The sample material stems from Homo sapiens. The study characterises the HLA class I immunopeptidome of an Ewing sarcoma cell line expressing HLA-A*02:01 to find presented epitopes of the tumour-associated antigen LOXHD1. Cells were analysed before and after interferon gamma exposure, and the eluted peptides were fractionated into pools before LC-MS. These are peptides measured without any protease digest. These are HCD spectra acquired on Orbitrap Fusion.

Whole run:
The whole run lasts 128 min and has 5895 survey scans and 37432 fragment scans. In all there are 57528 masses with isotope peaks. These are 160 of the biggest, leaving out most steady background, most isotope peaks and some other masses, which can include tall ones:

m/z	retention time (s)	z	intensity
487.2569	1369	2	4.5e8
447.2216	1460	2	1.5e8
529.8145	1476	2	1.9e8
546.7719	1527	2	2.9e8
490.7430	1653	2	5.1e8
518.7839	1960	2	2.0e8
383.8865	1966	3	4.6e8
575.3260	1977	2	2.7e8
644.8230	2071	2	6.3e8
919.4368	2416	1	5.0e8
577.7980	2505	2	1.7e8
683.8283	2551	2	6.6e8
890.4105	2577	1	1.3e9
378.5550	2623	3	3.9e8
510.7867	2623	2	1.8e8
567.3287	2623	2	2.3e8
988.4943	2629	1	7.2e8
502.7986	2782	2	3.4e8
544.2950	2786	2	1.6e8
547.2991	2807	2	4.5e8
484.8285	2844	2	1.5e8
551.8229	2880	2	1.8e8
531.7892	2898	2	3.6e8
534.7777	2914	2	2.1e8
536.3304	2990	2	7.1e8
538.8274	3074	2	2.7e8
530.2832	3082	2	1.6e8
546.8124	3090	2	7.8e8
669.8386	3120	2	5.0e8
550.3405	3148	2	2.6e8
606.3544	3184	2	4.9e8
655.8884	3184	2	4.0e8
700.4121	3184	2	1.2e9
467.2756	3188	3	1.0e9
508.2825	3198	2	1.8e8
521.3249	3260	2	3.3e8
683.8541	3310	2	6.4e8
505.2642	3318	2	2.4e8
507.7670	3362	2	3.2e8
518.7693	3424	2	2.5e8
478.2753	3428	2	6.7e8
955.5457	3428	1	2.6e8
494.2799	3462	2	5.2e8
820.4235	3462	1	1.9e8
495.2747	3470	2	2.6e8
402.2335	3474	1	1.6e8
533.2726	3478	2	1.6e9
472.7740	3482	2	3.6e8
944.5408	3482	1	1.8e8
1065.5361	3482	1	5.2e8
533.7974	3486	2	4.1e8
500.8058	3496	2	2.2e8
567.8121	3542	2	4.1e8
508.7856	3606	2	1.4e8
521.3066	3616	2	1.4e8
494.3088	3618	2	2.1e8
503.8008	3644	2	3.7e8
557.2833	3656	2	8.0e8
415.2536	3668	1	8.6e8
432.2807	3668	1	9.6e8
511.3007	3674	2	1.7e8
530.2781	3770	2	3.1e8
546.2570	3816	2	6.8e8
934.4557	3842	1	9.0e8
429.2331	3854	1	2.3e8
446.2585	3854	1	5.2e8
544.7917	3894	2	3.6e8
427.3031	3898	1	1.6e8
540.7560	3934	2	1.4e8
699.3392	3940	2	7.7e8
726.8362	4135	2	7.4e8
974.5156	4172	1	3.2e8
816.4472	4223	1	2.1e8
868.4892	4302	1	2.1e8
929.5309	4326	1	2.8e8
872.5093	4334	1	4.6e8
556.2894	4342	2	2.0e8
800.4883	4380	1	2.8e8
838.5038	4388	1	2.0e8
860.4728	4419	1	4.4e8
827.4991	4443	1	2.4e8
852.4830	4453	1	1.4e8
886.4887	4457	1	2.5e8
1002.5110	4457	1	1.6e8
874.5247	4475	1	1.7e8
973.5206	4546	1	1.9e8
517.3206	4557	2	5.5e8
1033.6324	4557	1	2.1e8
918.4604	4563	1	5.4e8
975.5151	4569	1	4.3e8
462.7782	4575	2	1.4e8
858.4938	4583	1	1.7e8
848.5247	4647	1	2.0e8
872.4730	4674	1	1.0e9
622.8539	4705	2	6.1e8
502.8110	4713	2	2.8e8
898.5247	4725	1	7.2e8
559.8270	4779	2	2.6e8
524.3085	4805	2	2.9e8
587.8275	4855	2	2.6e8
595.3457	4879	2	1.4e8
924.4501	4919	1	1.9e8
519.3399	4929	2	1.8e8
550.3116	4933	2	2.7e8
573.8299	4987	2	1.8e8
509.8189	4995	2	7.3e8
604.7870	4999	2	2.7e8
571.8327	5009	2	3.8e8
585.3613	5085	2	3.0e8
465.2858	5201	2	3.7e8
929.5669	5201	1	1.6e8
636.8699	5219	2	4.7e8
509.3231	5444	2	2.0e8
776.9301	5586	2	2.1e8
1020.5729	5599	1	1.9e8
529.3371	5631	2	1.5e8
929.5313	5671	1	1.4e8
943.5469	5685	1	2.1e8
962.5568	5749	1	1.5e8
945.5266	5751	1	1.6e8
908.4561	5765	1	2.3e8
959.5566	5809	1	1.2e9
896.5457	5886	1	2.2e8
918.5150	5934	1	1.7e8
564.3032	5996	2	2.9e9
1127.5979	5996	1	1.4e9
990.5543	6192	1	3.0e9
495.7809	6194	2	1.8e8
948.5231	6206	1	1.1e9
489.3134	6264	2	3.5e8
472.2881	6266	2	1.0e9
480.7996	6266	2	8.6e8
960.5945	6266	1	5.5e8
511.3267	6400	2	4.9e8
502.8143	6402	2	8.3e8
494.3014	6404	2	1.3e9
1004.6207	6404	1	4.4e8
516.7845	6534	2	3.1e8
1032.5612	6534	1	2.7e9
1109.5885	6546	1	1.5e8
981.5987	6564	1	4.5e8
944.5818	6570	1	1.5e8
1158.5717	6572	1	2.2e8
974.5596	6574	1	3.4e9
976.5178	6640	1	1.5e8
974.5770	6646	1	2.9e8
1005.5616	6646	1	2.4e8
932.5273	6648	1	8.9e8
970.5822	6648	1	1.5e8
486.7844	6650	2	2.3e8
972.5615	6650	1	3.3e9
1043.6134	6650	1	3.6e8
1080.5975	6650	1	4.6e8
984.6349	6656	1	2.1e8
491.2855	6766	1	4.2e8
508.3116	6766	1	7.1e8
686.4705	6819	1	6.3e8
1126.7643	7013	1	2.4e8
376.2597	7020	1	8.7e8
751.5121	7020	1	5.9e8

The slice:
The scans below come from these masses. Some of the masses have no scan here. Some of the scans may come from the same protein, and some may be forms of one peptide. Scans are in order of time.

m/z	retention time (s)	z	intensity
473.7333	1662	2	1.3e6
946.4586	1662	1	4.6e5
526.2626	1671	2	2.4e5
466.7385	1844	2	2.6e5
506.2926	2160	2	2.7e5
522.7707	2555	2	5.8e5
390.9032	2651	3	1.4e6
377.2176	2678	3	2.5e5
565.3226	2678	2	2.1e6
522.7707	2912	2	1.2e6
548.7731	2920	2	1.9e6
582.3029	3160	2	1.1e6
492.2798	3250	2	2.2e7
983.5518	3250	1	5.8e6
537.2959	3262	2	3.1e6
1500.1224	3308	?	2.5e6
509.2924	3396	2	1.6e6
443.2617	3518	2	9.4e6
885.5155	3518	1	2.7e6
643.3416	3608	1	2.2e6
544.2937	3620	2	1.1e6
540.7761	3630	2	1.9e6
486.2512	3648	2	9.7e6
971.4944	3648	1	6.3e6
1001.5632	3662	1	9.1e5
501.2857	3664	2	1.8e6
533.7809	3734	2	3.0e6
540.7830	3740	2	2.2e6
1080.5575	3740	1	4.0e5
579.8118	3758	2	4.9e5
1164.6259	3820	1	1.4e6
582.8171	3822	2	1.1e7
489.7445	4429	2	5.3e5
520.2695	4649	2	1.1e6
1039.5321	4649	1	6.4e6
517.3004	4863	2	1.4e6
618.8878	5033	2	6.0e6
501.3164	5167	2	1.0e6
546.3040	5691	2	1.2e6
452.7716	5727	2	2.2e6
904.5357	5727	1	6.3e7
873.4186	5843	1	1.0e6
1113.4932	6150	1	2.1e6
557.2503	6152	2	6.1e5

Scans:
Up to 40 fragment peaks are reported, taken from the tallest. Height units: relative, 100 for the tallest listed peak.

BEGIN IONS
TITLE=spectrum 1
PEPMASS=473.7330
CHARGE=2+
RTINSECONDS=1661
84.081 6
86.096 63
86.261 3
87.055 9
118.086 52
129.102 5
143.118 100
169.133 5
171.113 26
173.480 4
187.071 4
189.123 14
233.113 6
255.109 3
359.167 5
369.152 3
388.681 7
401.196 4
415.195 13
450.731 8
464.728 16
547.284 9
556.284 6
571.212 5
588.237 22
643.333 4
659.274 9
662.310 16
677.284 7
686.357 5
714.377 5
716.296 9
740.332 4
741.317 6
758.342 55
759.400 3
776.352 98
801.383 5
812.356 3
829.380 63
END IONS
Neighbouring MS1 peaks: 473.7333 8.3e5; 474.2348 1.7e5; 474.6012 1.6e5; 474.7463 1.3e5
Annotation:
118.086 → y1
189.123 → y2
547.284 → y5
662.310 → y6
776.352 → y7
388.681 → y7 2+
171.113 → b2
556.284 → b5
758.342 → b7
829.380 → b8
415.195 → b8 2+
740.332 → b7-H2O
741.317 → b7-NH3
812.356 → b8-NH3
143.118 → a2
801.383 → a8
464.728 → p-H2O 2+
187.071 → internal-DA
359.167 → internal-DRS
86.096 → imm. L/I
87.055 → imm. N
Candidate: GLNDRSDAV
Estimated confidence: 99%

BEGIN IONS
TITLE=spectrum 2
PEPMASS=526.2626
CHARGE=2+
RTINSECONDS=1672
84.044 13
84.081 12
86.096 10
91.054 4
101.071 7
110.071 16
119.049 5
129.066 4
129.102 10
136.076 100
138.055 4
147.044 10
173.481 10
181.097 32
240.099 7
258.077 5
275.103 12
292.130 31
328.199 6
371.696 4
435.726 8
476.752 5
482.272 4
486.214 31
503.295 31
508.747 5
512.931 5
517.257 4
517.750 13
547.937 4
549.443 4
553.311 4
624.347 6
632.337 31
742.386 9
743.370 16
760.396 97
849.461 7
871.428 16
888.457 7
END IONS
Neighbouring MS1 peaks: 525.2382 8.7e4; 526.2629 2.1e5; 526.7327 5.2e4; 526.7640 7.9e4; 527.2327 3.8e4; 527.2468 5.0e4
Annotation:
503.295 → y5
632.337 → y6
760.396 → y7
888.457 → y8
292.130 → b2
328.199 → y3-NH3
742.386 → y7-H2O
743.370 → y7-NH3
371.696 → y7-H2O 2+
871.428 → y8-NH3
435.726 → y8-H2O 2+
275.103 → b2-NH3
517.257 → p-H2O 2+
517.750 → p-NH3 2+
84.044 → imm. E-H2O
86.096 → imm. L/I
101.071 → imm. Q
136.076 → imm. Y
Candidate: YQQEGTRGL
Estimated confidence: 90%
Could also be: YQQEISQR - 5%
More than one sequence is compatible with the scan.

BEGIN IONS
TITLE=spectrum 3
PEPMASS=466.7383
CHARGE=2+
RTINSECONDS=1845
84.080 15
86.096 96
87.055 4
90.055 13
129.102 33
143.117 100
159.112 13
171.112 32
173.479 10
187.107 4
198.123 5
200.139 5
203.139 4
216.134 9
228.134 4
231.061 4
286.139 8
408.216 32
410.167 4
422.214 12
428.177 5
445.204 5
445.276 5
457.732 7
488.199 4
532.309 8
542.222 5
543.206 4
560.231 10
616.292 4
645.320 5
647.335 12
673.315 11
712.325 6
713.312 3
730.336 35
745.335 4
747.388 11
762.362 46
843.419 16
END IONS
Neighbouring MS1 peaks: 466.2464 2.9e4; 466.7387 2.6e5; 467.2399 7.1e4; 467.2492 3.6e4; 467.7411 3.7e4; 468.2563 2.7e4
Annotation:
90.055 → y1
203.139 → y2
445.276 → y4
532.309 → y5
647.335 → y6
762.362 → y7
171.112 → b2
286.139 → b3
488.199 → b5
616.292 → b6
730.336 → b7
843.419 → b8
422.214 → b8 2+
745.335 → y7-NH3
712.325 → b7-H2O
713.312 → b7-NH3
143.117 → a2
457.732 → p-H2O 2+
198.123 → internal-SK-H2O
200.139 → internal-NI-CO
216.134 → internal-SK
228.134 → internal-NI
231.061 → internal-DD
445.204 → internal-DSKN
84.080 → imm. K-NH3
86.096 → imm. L/I
87.055 → imm. N
Candidate: GLDDSKNIA
Estimated confidence: 99%

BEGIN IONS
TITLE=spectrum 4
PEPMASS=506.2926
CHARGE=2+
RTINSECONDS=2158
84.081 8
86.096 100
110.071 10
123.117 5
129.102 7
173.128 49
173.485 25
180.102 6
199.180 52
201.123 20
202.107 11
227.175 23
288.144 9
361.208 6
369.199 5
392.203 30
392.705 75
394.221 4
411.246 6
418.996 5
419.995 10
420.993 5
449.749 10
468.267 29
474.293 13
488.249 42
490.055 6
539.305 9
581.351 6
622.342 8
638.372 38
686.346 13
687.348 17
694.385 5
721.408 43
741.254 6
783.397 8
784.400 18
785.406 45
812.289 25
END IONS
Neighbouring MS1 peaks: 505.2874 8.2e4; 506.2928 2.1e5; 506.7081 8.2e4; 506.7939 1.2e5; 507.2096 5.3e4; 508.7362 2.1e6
Annotation:
411.246 → y3
468.267 → y4
581.351 → y5
638.372 → y6
785.406 → y7
449.749 → y8 2+
227.175 → b2
394.221 → y3-NH3
721.408 → y7-CH4SO
199.180 → a2
474.293 → p-CH4SO 2+
86.096 → imm. L/I
110.071 → imm. H
Candidate: LIM[+15.9949]GIGHRV
Estimated confidence: 99%

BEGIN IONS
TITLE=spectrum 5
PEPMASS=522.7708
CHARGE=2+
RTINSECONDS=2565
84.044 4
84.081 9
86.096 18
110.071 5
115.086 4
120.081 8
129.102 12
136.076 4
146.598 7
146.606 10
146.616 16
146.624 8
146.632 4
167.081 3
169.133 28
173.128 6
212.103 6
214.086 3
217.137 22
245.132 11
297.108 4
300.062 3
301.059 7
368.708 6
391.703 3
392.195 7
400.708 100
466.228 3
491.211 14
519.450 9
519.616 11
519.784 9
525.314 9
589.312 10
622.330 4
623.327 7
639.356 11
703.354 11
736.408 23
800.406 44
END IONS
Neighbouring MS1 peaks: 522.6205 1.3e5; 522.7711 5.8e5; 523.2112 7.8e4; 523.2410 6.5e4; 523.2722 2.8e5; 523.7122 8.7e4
Annotation:
589.312 → y5
703.354 → y6
800.406 → y7
400.708 → y7 2+
466.228 → y8 2+
245.132 → b2
525.314 → y5-CH4SO
639.356 → y6-CH4SO
736.408 → y7-CH4SO
368.708 → y7-CH4SO 2+
392.195 → y7-NH3 2+
217.137 → a2
212.103 → internal-PN
86.096 → imm. L/I
Candidate: LMPNGPM[+15.9949]RI
Estimated confidence: 99%

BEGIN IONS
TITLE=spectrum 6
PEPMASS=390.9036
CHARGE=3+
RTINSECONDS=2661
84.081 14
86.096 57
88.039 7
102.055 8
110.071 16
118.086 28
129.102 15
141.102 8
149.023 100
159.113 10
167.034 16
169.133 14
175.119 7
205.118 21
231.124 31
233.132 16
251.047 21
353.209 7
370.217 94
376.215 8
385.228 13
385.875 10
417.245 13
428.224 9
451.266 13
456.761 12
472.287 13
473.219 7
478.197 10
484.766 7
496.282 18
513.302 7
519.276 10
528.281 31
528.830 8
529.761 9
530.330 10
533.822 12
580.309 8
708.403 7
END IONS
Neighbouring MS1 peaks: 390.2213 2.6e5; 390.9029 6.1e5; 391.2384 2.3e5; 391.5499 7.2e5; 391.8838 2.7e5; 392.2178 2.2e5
Annotation: no ion series assigned
Candidate: no confident match

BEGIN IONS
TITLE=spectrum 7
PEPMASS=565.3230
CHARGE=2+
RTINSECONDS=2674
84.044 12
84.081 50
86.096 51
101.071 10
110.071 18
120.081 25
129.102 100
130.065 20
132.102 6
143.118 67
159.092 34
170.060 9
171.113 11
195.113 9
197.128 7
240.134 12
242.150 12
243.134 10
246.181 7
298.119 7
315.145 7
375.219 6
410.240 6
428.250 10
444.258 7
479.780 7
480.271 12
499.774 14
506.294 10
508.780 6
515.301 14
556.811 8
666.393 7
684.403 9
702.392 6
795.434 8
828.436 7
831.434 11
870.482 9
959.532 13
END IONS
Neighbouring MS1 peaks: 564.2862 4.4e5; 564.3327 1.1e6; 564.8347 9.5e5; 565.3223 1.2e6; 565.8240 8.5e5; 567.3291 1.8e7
Annotation:
132.102 → y1
702.392 → y5
831.434 → y6
959.532 → y7
480.271 → y7 2+
171.113 → b2
428.250 → b4
684.403 → b6
870.482 → b7
499.774 → b8 2+
242.150 → y2-H2O
243.134 → y2-NH3
410.240 → b4-H2O
666.393 → b6-H2O
143.118 → a2
556.811 → p-NH3 2+
315.145 → internal-QW
84.044 → imm. E-H2O
84.081 → imm. K-NH3
86.096 → imm. L/I
101.071 → imm. Q
159.092 → imm. W
Candidate: GLKEKQWQL
Estimated confidence: 99%

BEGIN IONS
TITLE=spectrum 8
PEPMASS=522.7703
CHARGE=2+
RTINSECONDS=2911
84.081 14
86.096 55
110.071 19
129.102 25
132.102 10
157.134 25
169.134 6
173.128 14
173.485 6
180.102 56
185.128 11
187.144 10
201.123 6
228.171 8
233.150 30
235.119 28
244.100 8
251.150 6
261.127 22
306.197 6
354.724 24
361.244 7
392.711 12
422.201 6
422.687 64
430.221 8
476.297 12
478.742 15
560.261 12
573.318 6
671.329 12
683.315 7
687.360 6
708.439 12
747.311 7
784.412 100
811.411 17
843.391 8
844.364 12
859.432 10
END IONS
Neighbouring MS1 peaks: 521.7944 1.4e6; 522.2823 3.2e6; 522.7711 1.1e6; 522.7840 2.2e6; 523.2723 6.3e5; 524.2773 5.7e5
Annotation:
132.102 → y1
573.318 → y5
687.360 → y6
784.412 → y7
392.711 → y7 2+
261.127 → b2
86.096 → imm. L/I
Candidate: LM[+15.9949]PNGPMRI
Estimated confidence: 99%

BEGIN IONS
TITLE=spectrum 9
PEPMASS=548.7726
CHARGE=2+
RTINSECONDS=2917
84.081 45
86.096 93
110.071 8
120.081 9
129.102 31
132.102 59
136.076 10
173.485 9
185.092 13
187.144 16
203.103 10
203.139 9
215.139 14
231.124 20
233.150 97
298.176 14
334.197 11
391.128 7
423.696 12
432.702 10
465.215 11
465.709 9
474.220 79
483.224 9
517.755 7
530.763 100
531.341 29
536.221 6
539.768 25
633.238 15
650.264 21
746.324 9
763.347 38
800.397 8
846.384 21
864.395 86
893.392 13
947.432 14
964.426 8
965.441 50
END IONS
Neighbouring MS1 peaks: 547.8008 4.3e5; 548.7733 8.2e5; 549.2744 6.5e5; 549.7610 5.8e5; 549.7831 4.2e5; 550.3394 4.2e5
Annotation:
132.102 → y1
233.150 → y2
334.197 → y3
536.221 → b4
650.264 → b5
763.347 → b6
864.395 → b7
432.702 → b7 2+
965.441 → b8
483.224 → b8 2+
215.139 → y2-H2O
633.238 → b5-NH3
746.324 → b6-NH3
800.397 → b7-CH4SO
846.384 → b7-H2O
423.696 → b7-H2O 2+
947.432 → b8-H2O
474.220 → b8-H2O 2+
539.768 → p-H2O 2+
185.092 → internal-TT-H2O
203.103 → internal-TT
391.128 → internal-M[+15.9949]EN
84.081 → imm. K-NH3
86.096 → imm. L/I
Candidate: KMM[+15.9949]ENLTTL
Estimated confidence: 55%
Could also be: KM[+15.9949]MENLTTL - 40%
The peaks do not settle the modification site.

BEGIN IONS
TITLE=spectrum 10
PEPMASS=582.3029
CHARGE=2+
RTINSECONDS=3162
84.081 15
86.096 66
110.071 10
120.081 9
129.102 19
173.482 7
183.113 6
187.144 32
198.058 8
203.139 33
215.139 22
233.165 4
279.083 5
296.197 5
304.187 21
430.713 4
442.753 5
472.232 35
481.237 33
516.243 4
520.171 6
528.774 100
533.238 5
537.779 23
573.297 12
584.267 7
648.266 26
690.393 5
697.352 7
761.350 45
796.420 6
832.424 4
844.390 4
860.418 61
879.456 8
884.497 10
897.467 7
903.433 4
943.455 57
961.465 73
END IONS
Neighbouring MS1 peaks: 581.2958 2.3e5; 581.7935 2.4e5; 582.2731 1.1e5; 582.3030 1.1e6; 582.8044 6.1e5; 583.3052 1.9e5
Annotation:
203.139 → y2
304.187 → y3
533.238 → b4
648.266 → b5
761.350 → b6
860.418 → b7
430.713 → b7 2+
961.465 → b8
481.237 → b8 2+
537.779 → b9 2+
584.267 → b5-CH4SO
697.352 → b6-CH4SO
796.420 → b7-CH4SO
897.467 → b8-CH4SO
943.455 → b8-H2O
472.232 → b8-H2O 2+
528.774 → b9-H2O 2+
832.424 → a7
573.297 → p-H2O 2+
187.144 → internal-TL-CO
215.139 → internal-TL
520.171 → internal-M[+15.9949]QED
84.081 → imm. K-NH3
86.096 → imm. L/I
Candidate: KM[+15.9949]QEDLVTLA
Estimated confidence: 99%

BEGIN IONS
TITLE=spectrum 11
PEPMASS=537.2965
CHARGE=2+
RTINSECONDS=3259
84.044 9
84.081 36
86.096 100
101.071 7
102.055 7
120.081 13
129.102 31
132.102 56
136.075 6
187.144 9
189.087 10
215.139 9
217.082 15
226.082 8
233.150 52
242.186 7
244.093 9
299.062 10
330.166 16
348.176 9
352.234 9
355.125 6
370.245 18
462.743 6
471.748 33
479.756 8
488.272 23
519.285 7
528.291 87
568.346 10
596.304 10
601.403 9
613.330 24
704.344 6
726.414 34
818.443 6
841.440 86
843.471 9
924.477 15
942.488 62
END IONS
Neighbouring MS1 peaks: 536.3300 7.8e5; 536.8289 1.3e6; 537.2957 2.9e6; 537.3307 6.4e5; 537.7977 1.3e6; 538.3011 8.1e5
Annotation:
132.102 → y1
233.150 → y2
348.176 → y3
704.344 → y6
242.186 → b2
370.245 → b3
613.330 → b5
726.414 → b6
841.440 → b7
942.488 → b8
471.748 → b8 2+
215.139 → y2-H2O
330.166 → y3-H2O
352.234 → b3-H2O
596.304 → b5-NH3
924.477 → b8-H2O
462.743 → b8-H2O 2+
528.291 → p-H2O 2+
189.087 → internal-DT-CO
217.082 → internal-DT
226.082 → internal-NE-H2O
244.093 → internal-NE
84.044 → imm. E-H2O
84.081 → imm. K-NH3
86.096 → imm. L/I
101.071 → imm. Q
102.055 → imm. E
Candidate: KLQNELDTL
Estimated confidence: 99%

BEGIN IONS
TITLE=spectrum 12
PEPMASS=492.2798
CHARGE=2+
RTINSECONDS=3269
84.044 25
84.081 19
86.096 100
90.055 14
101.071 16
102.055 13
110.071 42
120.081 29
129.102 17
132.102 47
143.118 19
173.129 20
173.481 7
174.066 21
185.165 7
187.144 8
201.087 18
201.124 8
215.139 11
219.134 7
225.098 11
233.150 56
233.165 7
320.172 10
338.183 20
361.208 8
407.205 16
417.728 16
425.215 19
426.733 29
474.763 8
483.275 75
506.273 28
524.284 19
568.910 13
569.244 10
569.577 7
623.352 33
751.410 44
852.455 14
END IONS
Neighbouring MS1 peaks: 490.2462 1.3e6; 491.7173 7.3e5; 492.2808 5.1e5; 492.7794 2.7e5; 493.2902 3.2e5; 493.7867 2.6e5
Annotation:
132.102 → y1
233.150 → y2
361.208 → y3
201.124 → b2
338.183 → b3
425.215 → b4
524.284 → b5
623.352 → b6
751.410 → b7
852.455 → b8
426.733 → b8 2+
215.139 → y2-H2O
320.172 → b3-H2O
407.205 → b4-H2O
506.273 → b5-H2O
417.728 → b8-H2O 2+
173.129 → a2
483.275 → p-H2O 2+
225.098 → internal-HS
84.044 → imm. Q-NH3
86.096 → imm. L/I
101.071 → imm. Q
110.071 → imm. H
Candidate: SLHSVVQTL
Estimated confidence: 99%

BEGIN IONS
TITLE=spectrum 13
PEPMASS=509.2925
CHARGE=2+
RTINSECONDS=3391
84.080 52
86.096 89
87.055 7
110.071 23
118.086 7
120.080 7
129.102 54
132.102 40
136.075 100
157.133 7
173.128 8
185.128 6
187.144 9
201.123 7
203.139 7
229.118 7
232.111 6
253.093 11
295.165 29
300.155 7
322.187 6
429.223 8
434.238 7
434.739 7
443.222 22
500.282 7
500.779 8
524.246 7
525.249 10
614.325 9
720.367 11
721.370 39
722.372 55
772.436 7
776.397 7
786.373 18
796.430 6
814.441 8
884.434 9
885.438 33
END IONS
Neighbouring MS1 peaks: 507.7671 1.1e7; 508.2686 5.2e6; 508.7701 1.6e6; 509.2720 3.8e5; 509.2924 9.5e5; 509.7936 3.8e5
Annotation:
132.102 → y1
776.397 → y7
772.436 → b7
229.118 → y2-NH3
434.739 → b8-H2O 2+
500.282 → p-H2O 2+
500.779 → p-NH3 2+
300.155 → internal-LAD
84.080 → imm. K-NH3
86.096 → imm. L/I
87.055 → imm. N
Candidate: KLADICKNL
Estimated confidence: 90%

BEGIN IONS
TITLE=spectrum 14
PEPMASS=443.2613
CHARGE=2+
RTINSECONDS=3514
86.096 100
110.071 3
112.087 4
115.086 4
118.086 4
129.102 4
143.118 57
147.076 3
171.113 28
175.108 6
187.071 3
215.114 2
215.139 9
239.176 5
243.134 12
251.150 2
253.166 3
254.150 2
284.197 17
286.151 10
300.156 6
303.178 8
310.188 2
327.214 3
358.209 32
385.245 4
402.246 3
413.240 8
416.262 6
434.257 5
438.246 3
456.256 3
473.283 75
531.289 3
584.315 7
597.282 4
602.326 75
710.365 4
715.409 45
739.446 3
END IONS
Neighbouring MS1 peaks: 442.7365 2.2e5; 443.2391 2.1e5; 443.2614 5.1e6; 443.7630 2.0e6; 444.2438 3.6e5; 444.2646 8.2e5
Annotation:
147.076 → y2
303.178 → y3
416.262 → y4
473.283 → y5
602.326 → y6
715.409 → y7
358.209 → y7 2+
171.113 → b2
284.197 → b3
413.240 → b4
739.446 → b7
286.151 → y3-NH3
456.256 → y5-NH3
584.315 → y6-H2O
143.118 → a2
385.245 → a4
434.257 → p-H2O 2+
187.071 → internal-EG
215.139 → internal-LE-CO
243.134 → internal-LE
300.156 → internal-LEG
327.214 → internal-GIR
86.096 → imm. L/I
112.087 → imm. R-NH3
Candidate: GLLEGIRGA
Estimated confidence: 99%

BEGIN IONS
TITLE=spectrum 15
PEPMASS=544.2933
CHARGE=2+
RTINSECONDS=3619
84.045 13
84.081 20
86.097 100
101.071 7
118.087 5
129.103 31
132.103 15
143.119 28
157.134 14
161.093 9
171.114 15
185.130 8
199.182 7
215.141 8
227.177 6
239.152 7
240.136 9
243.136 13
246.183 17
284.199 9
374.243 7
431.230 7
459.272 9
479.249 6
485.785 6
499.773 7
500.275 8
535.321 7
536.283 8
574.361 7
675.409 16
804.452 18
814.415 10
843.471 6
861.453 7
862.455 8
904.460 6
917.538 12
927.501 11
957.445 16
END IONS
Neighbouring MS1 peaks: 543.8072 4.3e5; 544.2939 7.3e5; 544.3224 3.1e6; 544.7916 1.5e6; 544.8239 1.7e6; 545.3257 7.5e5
Annotation:
161.093 → y2
814.415 → b6
927.501 → b7
499.773 → b8 2+
84.045 → imm. E-H2O
84.081 → imm. K-NH3
86.097 → imm. L/I
101.071 → imm. Q
500.275 → b8 2+ isotope
Candidate: KLWEEQLAA
Estimated confidence: 90%

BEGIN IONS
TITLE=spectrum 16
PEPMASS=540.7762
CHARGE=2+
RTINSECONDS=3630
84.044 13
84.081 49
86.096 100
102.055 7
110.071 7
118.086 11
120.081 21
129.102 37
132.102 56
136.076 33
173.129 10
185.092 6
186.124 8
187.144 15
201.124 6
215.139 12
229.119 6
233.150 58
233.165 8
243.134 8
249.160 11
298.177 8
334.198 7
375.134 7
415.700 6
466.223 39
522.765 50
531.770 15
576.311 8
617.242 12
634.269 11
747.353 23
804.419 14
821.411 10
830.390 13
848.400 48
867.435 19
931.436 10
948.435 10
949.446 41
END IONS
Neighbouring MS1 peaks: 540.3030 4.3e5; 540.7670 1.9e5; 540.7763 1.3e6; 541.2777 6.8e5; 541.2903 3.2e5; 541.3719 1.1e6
Annotation:
132.102 → y1
233.150 → y2
334.198 → y3
821.411 → y7
634.269 → b5
747.353 → b6
848.400 → b7
949.446 → b8
215.139 → y2-H2O
617.242 → b5-NH3
830.390 → b7-H2O
415.700 → b7-H2O 2+
931.436 → b8-H2O
466.223 → b8-H2O 2+
531.770 → p-H2O 2+
375.134 → internal-MEN
84.044 → imm. E-H2O
84.081 → imm. K-NH3
86.096 → imm. L/I
102.055 → imm. E
Candidate: KMMENLTTL
Estimated confidence: 99%

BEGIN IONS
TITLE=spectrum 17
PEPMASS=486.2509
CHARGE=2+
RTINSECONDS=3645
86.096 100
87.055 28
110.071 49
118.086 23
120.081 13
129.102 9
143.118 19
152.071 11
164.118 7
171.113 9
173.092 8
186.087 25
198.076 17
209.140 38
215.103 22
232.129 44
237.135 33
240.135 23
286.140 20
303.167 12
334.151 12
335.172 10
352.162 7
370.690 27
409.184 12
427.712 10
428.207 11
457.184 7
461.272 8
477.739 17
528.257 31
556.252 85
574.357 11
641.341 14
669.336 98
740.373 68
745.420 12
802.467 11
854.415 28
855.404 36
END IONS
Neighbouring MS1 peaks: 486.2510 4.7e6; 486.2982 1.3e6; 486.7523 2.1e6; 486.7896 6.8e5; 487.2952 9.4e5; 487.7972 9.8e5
Annotation:
118.086 → y1
232.129 → y2
303.167 → y3
237.135 → b2
352.162 → b3
409.184 → b4
556.252 → b5
669.336 → b6
335.172 → b6 2+
740.373 → b7
370.690 → b7 2+
854.415 → b8
427.712 → b8 2+
215.103 → y2-NH3
286.140 → y3-NH3
334.151 → b3-H2O
209.140 → a2
528.257 → a5
641.341 → a6
477.739 → p-NH3 2+
186.087 → internal-AN
86.096 → imm. L/I
87.055 → imm. N
110.071 → imm. H
120.081 → imm. F
Candidate: HVDGFIANV
Estimated confidence: 99%

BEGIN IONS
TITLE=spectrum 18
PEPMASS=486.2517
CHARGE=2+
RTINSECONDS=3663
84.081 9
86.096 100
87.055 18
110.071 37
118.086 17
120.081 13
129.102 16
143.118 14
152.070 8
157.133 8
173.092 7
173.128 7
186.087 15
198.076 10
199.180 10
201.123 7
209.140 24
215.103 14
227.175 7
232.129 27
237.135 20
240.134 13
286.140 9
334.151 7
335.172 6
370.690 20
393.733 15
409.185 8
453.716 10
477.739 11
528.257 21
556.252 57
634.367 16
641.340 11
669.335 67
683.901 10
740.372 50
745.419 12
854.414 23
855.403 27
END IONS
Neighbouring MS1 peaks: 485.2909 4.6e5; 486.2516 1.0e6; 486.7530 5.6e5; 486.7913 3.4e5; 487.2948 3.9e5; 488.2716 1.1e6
Same precursor as scan 17 and at about the same time. Recurring here: that scan's b5, b6, b6 2+, b7, b7 2+, b8, y1 and y2.
Annotation:
118.086 → y1
232.129 → y2
237.135 → b2
409.185 → b4
556.252 → b5
669.335 → b6
335.172 → b6 2+
740.372 → b7
370.690 → b7 2+
854.414 → b8
215.103 → y2-NH3
286.140 → y3-NH3
334.151 → b3-H2O
209.140 → a2
528.257 → a5
641.340 → a6
477.739 → p-NH3 2+
186.087 → internal-AN
86.096 → imm. L/I
87.055 → imm. N
110.071 → imm. H
120.081 → imm. F
Candidate: HVDGFIANV
Estimated confidence: 99%

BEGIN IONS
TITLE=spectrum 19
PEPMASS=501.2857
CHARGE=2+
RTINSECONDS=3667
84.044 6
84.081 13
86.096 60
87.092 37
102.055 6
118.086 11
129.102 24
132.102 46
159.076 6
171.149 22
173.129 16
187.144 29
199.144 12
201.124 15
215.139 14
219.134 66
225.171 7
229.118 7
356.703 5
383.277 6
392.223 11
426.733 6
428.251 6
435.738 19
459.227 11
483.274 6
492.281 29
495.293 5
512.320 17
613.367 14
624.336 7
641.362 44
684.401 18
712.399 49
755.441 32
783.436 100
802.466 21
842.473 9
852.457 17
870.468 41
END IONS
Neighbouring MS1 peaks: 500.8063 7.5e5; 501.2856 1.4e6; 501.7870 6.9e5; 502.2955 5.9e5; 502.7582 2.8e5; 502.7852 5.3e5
Annotation:
132.102 → y1
219.134 → y2
383.277 → b3
512.320 → b4
641.362 → b5
712.399 → b6
356.703 → b6 2+
783.436 → b7
392.223 → b7 2+
870.468 → b8
435.738 → b8 2+
201.124 → y2-H2O
495.293 → b4-NH3
624.336 → b5-NH3
852.457 → b8-H2O
426.733 → b8-H2O 2+
613.367 → a5
684.401 → a6
755.441 → a7
842.473 → a8
492.281 → p-H2O 2+
159.076 → internal-AS
84.044 → imm. E-H2O
86.096 → imm. L/I
102.055 → imm. E
Candidate: RLLEEAASL
Estimated confidence: 99%

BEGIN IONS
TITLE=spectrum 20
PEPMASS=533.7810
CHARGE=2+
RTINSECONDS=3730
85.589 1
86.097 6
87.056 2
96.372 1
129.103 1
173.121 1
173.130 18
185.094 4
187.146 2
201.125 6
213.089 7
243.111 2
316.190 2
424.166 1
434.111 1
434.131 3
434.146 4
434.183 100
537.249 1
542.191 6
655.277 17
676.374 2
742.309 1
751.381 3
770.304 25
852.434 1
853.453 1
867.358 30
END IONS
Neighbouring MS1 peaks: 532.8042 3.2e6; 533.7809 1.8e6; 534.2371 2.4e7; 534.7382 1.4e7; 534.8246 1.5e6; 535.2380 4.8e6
Annotation:
316.190 → y3
852.434 → y8
751.381 → b7
201.125 → y2-H2O
187.146 → a2
86.097 → imm. L/I
87.056 → imm. N
Candidate: TLDGHNLPSL
Estimated confidence: 50%
Could also be: AGNPPLNSTVP - 10%; something unlisted - 40%
More than one sequence is compatible with the scan.

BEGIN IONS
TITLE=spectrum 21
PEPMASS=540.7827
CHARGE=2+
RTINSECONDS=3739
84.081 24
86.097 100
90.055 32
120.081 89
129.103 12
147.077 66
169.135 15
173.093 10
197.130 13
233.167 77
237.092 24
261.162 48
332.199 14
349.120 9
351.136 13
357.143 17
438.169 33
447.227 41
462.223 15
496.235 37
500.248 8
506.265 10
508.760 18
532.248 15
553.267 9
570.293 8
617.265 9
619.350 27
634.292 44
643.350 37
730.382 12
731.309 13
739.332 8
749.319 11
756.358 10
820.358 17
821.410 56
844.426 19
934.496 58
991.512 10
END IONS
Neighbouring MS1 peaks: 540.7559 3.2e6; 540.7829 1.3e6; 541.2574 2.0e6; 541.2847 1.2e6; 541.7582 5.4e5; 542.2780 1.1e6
Annotation:
90.055 → y1
147.077 → y2
462.223 → y5
506.265 → b4
619.350 → b5
821.410 → b7
934.496 → b8
991.512 → b9
84.081 → imm. K-NH3
86.097 → imm. L/I
120.081 → imm. F
Candidate: KTFEISDIGA
Estimated confidence: 99%
Probably co-isolated: FLADPVSNM[+15.9949]A (2+, m/z 540.76): y2 237.092, b2 261.162, b3 332.199, y3 351.136, y4 438.169, b4 447.227, y6 634.292, b6 643.350, b7 730.382, y7 749.319, y8 820.358, b8 844.426

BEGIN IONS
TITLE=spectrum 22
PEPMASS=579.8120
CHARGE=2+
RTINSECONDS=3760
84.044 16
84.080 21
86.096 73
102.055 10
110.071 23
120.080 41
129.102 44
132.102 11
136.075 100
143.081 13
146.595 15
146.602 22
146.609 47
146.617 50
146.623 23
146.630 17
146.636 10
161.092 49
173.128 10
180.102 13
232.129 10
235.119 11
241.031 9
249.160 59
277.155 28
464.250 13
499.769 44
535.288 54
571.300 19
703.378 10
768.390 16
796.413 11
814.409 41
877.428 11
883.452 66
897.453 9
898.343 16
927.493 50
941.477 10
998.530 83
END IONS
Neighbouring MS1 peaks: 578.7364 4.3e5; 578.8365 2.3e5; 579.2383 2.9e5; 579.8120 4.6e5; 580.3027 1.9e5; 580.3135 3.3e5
Compared with scan 15, the neutral mass is about 71.04 Da heavier. Recurring here: that scan's b6, b7, b8 2+ and y2.
Annotation:
161.092 → y2
232.129 → y3
814.409 → b6
927.493 → b7
464.250 → b7 2+
998.530 → b8
499.769 → b8 2+
535.288 → b9 2+
143.081 → y2-H2O
571.300 → p-NH3 2+
84.044 → imm. E-H2O
84.080 → imm. K-NH3
86.096 → imm. L/I
102.055 → imm. E
Candidate: KLWEEQLAAA
Estimated confidence: 90%

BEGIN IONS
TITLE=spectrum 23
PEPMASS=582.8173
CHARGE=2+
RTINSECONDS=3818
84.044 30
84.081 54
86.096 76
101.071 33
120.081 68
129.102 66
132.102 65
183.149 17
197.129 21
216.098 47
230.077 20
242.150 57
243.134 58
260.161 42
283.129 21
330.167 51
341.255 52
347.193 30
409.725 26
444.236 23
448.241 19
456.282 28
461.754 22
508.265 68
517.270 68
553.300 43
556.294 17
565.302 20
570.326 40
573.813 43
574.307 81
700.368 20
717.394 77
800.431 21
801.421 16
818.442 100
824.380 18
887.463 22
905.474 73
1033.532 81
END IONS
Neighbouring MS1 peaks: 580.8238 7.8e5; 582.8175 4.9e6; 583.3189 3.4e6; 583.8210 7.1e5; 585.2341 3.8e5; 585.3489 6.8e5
Annotation:
132.102 → y1
260.161 → y2
347.193 → y3
448.241 → y4
824.380 → y7
341.255 → b3
456.282 → b4
570.326 → b5
717.394 → b6
818.442 → b7
409.725 → b7 2+
905.474 → b8
1033.532 → b9
517.270 → b9 2+
242.150 → y2-H2O
243.134 → y2-NH3
330.167 → y3-NH3
553.300 → b5-NH3
700.368 → b6-NH3
800.431 → b7-H2O
801.421 → b7-NH3
887.463 → b8-H2O
444.236 → b8-H2O 2+
508.265 → b9-H2O 2+
573.813 → p-H2O 2+
574.307 → p-NH3 2+
216.098 → internal-SQ
230.077 → internal-DN
84.044 → imm. Q-NH3
84.081 → imm. K-NH3
86.096 → imm. L/I
101.071 → imm. Q
120.081 → imm. F
Candidate: KVIDNFTSQL
Estimated confidence: 99%

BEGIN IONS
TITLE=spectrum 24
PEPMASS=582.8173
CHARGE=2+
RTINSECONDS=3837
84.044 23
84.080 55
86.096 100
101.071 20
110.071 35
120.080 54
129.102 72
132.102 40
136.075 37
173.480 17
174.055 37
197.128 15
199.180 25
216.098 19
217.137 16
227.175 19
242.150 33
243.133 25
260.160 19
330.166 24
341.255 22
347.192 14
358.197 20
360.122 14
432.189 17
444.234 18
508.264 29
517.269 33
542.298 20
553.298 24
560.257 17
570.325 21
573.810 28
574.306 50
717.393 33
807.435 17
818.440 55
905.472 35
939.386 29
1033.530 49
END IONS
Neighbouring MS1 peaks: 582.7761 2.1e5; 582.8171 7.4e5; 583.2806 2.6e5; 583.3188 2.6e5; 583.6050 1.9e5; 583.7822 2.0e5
Same precursor as scan 23 and at about the same time. The peaks in common include scan 23's b6, b7, b8, b9, b9 2+, y1, y2 and y3.
Annotation:
132.102 → y1
260.160 → y2
347.192 → y3
341.255 → b3
570.325 → b5
717.393 → b6
818.440 → b7
905.472 → b8
1033.530 → b9
517.269 → b9 2+
242.150 → y2-H2O
243.133 → y2-NH3
330.166 → y3-NH3
553.298 → b5-NH3
444.234 → b8-H2O 2+
508.264 → b9-H2O 2+
573.810 → p-H2O 2+
574.306 → p-NH3 2+
216.098 → internal-SQ
84.044 → imm. Q-NH3
84.080 → imm. K-NH3
86.096 → imm. L/I
101.071 → imm. Q
120.080 → imm. F
Candidate: KVIDNFTSQL
Estimated confidence: 99%

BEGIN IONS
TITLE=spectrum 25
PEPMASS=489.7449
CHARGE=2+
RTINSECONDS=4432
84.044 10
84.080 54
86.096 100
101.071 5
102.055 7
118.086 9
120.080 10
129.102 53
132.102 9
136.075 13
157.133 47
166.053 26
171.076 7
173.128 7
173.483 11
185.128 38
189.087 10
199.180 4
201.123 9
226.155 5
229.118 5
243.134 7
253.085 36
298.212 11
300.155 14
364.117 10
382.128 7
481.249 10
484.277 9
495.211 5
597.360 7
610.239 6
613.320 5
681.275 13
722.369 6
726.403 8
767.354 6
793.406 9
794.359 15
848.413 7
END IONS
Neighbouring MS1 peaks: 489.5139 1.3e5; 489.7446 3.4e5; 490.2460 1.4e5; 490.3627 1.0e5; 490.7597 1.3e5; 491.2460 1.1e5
Annotation:
166.053 → y1
253.085 → y2
382.128 → y3
495.211 → y4
610.239 → y5
681.275 → y6
794.359 → y7
185.128 → b2
298.212 → b3
484.277 → b5
597.360 → b6
726.403 → b7
189.087 → y2-CH4SO
364.117 → y3-H2O
157.133 → a2
201.123 → internal-DL-CO
229.118 → internal-DL
243.134 → internal-LE
300.155 → internal-IAD
84.044 → imm. E-H2O
86.096 → imm. L/I
102.055 → imm. E
Candidate: ALIADLESM[+15.9949]
Estimated confidence: 99%

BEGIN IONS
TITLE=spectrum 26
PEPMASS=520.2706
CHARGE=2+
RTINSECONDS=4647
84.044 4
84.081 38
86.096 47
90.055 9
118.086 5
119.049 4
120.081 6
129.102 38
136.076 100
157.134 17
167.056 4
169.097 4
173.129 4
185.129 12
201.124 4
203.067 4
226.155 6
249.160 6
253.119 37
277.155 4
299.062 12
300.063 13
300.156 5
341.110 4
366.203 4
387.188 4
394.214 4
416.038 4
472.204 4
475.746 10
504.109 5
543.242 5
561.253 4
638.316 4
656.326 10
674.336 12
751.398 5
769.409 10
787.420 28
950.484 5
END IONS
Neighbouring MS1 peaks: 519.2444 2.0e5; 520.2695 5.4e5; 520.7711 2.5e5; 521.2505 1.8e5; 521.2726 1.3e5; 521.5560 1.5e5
Annotation:
90.055 → y1
253.119 → y2
366.203 → y3
185.129 → b2
300.156 → b3
387.188 → b4
561.253 → b6
674.336 → b7
787.420 → b8
950.484 → b9
543.242 → b6-H2O
656.326 → b7-H2O
769.409 → b8-H2O
157.134 → a2
173.129 → internal-SI-CO
201.124 → internal-SI
203.067 → internal-DS
249.160 → internal-LY-CO
277.155 → internal-LY
86.096 → imm. L/I
136.076 → imm. Y
Candidate: ALDSSSILYA
Estimated confidence: 99%

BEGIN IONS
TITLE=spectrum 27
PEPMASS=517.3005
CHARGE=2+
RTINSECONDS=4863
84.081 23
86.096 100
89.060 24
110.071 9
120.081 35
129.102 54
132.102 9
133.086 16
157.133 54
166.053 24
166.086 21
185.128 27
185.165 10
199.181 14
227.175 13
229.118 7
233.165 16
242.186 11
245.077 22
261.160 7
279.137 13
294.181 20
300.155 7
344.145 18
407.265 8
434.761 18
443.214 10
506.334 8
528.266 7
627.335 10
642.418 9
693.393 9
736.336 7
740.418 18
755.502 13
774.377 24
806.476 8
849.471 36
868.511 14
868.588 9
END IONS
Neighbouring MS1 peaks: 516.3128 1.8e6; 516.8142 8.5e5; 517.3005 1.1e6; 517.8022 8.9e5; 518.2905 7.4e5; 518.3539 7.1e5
Annotation:
166.086 → y1
294.181 → y2
407.265 → y3
506.334 → y4
849.471 → y7
185.128 → b2
300.155 → b3
528.266 → b5
627.335 → b6
740.418 → b7
868.511 → b8
434.761 → b8 2+
157.133 → a2
229.118 → internal-LD
242.186 → internal-LK
245.077 → internal-DE
344.145 → internal-DEV
443.214 → internal-DEVV
84.081 → imm. K-NH3
86.096 → imm. L/I
120.081 → imm. F
Candidate: ALDEVVLKF
Estimated confidence: 99%

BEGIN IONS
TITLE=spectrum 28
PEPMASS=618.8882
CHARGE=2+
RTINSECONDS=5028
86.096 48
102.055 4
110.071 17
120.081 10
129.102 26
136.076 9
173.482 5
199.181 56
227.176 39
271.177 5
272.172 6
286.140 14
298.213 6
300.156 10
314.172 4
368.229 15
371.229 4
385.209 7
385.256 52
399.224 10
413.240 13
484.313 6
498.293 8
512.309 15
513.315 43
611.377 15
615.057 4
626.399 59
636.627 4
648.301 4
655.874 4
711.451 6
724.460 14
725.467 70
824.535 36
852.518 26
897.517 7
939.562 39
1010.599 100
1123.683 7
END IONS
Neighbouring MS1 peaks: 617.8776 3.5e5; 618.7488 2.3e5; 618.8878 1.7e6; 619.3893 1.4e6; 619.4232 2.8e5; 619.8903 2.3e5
Annotation:
385.256 → y3
513.315 → y4
626.399 → y5
725.467 → y6
824.535 → y7
939.562 → y8
1010.599 → y9
1123.683 → y10
227.176 → b2
298.213 → b3
413.240 → b4
512.309 → b5
611.377 → b6
724.460 → b7
852.518 → b8
271.177 → y2-NH3
368.229 → y3-NH3
199.181 → a2
484.313 → a5
286.140 → internal-ADV
300.156 → internal-LAD
314.172 → internal-DVV
385.209 → internal-ADVV
399.224 → internal-LADV
86.096 → imm. L/I
Candidate: LLADVVLQPRL
Estimated confidence: 99%

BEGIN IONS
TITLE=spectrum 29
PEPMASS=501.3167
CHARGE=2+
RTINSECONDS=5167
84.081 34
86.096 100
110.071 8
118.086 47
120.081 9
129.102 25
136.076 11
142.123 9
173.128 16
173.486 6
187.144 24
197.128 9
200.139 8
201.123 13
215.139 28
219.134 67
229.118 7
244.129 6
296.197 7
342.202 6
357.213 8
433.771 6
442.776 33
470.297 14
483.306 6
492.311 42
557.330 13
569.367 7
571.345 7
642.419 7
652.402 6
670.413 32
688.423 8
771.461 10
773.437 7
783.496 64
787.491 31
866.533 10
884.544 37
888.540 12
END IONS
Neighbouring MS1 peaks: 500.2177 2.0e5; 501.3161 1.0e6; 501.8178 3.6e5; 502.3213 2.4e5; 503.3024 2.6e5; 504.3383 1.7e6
Annotation:
118.086 → y1
219.134 → y2
688.423 → y6
787.491 → y7
888.540 → y8
215.139 → b2
557.330 → b5
670.413 → b6
783.496 → b7
884.544 → b8
442.776 → b8 2+
201.123 → y2-H2O
197.128 → b2-H2O
296.197 → b3-H2O
652.402 → b6-H2O
866.533 → b8-H2O
433.771 → b8-H2O 2+
187.144 → a2
642.419 → a6
492.311 → p-H2O 2+
229.118 → internal-DL
244.129 → internal-KD
342.202 → internal-DLL
357.213 → internal-KDL
470.297 → internal-KDLL
84.081 → imm. K-NH3
86.096 → imm. L/I
Candidate: ITVKDLLTV
Estimated confidence: 99%

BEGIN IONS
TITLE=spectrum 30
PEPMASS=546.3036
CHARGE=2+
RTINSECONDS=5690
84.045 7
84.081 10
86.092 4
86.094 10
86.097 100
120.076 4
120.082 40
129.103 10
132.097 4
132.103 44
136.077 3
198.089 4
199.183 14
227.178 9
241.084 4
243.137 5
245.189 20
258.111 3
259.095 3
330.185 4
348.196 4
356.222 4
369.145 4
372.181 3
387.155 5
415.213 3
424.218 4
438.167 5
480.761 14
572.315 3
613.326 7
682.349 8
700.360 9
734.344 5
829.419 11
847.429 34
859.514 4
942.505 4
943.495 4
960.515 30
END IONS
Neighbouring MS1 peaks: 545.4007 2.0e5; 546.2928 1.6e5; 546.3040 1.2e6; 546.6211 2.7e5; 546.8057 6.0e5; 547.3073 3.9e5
Annotation:
132.103 → y1
245.189 → y2
243.137 → b2
372.181 → b3
613.326 → b5
700.360 → b6
847.429 → b7
960.515 → b8
227.178 → y2-H2O
682.349 → b6-H2O
829.419 → b7-H2O
942.505 → b8-H2O
943.495 → b8-NH3
241.084 → internal-EE-H2O
259.095 → internal-EE
330.185 → internal-SFL-H2O
348.196 → internal-SFL
84.045 → imm. E-H2O
86.097 → imm. L/I
120.082 → imm. F
Candidate: LEELQSFLL
Estimated confidence: 60%
Could also be: IIEEQSFLL - 25%; something unlisted - 15%
More than one sequence is compatible with the scan.

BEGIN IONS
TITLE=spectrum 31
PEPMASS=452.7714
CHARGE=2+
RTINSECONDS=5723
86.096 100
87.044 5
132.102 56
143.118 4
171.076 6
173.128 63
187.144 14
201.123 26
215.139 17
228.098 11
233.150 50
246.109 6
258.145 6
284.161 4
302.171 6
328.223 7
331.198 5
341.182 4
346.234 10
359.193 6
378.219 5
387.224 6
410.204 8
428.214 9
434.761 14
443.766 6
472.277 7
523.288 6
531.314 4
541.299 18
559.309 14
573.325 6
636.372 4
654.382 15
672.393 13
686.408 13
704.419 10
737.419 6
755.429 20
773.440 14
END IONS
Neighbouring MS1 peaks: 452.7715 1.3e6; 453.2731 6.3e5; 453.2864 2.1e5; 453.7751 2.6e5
Annotation:
132.102 → y1
233.150 → y2
346.234 → y3
704.419 → y7
201.123 → b2
302.171 → b3
559.309 → b6
672.393 → b7
773.440 → b8
215.139 → y2-H2O
328.223 → y3-H2O
686.408 → y7-H2O
284.161 → b3-H2O
428.214 → b5-H2O
541.299 → b6-H2O
654.382 → b7-H2O
755.429 → b8-H2O
173.128 → a2
531.314 → a6
443.766 → p-H2O 2+
228.098 → internal-TSG-H2O
246.109 → internal-TSG
258.145 → internal-SGL
359.193 → internal-LTSG
86.096 → imm. L/I
Candidate: SLTSGLLTI
Estimated confidence: 98%

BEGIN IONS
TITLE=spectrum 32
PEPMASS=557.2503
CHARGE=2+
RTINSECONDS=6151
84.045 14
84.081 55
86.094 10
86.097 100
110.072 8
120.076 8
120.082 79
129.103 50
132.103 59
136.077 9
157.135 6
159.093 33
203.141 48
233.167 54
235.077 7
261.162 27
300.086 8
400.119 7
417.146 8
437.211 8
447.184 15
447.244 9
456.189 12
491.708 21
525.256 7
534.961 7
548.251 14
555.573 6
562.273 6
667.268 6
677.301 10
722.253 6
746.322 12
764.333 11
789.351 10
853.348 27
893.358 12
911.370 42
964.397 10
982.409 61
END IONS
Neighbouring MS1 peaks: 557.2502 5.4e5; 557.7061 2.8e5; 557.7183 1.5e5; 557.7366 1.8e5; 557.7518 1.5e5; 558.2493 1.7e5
Annotation:
132.103 → y1
203.141 → y2
437.211 → y4
667.268 → y6
853.348 → y7
261.162 → b2
447.244 → b3
562.273 → b4
677.301 → b5
764.333 → b6
911.370 → b7
982.409 → b8
789.351 → y7-CH4SO
746.322 → b6-H2O
893.358 → b7-H2O
964.397 → b8-H2O
233.167 → a2
525.256 → p-CH4SO 2+
548.251 → p-H2O 2+
235.077 → internal-SM[+15.9949]
417.146 → internal-WDD
86.097 → imm. L/I
120.082 → imm. F
159.093 → imm. W
Candidate: FLWDDSM[+15.9949]AL
Estimated confidence: 99%

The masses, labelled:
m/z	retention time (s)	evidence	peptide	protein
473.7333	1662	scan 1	GLNDRSDAV	NCAPG
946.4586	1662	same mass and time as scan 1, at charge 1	GLNDRSDAV	NCAPG
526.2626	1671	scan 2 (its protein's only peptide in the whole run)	YQQEGTRGL	SLC25A30 (or a close relative) (rests on one peptide)
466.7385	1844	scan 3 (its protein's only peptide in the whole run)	GLDDSKNIA	ERI1 (rests on one peptide)
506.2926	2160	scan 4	LIM[+15.9949]GIGHRV	ACLY
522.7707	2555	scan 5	LMPNGPM[+15.9949]RI	PA2G4
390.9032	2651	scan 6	not assigned	-
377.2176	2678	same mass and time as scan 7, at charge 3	GLKEKQWQL	SYNE3
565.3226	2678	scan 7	GLKEKQWQL	SYNE3
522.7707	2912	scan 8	LM[+15.9949]PNGPMRI	PA2G4
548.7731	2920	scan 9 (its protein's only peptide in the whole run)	KMM[+15.9949]ENLTTL (site uncertain)	LRRC40 (rests on one peptide)
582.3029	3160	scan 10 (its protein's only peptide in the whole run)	KM[+15.9949]QEDLVTLA	CACNA2D1 (rests on one peptide)
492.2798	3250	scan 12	SLHSVVQTL	CLIP1
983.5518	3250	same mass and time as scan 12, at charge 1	SLHSVVQTL	CLIP1
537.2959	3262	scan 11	KLQNELDTL	CLIP1
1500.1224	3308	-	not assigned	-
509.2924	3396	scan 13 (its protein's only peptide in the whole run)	KLADICKNL	DIS3 (rests on one peptide)
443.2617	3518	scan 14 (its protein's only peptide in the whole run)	GLLEGIRGA	TSC22D4 (rests on one peptide)
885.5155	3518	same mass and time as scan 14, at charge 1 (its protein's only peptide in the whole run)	GLLEGIRGA	TSC22D4 (rests on one peptide)
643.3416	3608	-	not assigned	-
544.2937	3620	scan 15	KLWEEQLAA	PRKCSH
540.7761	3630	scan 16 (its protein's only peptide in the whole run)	KMMENLTTL	LRRC40 (rests on one peptide)
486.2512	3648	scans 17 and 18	HVDGFIANV	PA2G4
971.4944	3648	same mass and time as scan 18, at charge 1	HVDGFIANV	PA2G4
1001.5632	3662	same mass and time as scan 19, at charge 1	RLLEEAASL	SYNE3
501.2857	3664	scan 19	RLLEEAASL	SYNE3
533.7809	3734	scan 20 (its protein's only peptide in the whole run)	TLDGHNLPSL (only a guess)	ALG1, if the peptide is right (rests on one peptide)
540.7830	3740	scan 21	KTFEISDIGA	COCH
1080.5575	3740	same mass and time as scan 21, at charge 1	KTFEISDIGA	COCH
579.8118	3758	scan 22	KLWEEQLAAA	PRKCSH
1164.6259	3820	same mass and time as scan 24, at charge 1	KVIDNFTSQL	CLIP1
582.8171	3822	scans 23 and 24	KVIDNFTSQL	CLIP1
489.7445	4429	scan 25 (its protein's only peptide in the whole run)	ALIADLESM[+15.9949]	DTNBP1 (rests on one peptide)
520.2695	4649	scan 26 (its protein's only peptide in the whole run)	ALDSSSILYA	TBC1D15 (rests on one peptide)
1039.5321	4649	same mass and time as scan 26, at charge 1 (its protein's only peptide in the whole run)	ALDSSSILYA	TBC1D15 (rests on one peptide)
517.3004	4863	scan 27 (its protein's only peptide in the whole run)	ALDEVVLKF	PLOD3 (or a close relative) (rests on one peptide)
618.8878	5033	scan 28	LLADVVLQPRL	PMPCA
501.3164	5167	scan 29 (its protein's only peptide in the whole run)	ITVKDLLTV	PRR11 (rests on one peptide)
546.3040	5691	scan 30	LEELQSFLL (uncertain)	-
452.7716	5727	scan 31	SLTSGLLTI	ACLY
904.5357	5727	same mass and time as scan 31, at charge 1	SLTSGLLTI	ACLY
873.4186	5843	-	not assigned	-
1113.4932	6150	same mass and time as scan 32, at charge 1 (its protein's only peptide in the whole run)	FLWDDSM[+15.9949]AL	EML2 (rests on one peptide)
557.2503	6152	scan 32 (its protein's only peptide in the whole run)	FLWDDSM[+15.9949]AL	EML2 (rests on one peptide)

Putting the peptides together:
- Scans 4 and 31: 2 peptides of ATP-citrate synthase (ACLY, P53396). These scans cover residues 923-931 and 969-977 of its 1101 residues.
- Scans 5, 8, 17 and 18: 2 peptides of Proliferation-associated protein 2G4 (PA2G4, Q9UQ80). These scans cover residues 113-121 and 325-333 of its 394 residues.
- Scans 7 and 19: 2 peptides of Nesprin-3 (SYNE3, Q6ZMZ3). These scans cover residues 145-153 and 172-180 of its 975 residues.
- Scans 11, 12, 23 and 24: 3 peptides of CAP-Gly domain-containing linker protein 1 (CLIP1, P30622). These scans cover residues 757-766, 1118-1126 and 1268-1276 of its 1438 residues.
- Scans 15 and 22: 2 peptides of Glucosidase 2 subunit beta (PRKCSH, P14314). These scans cover residues 196-205 of its 528 residues.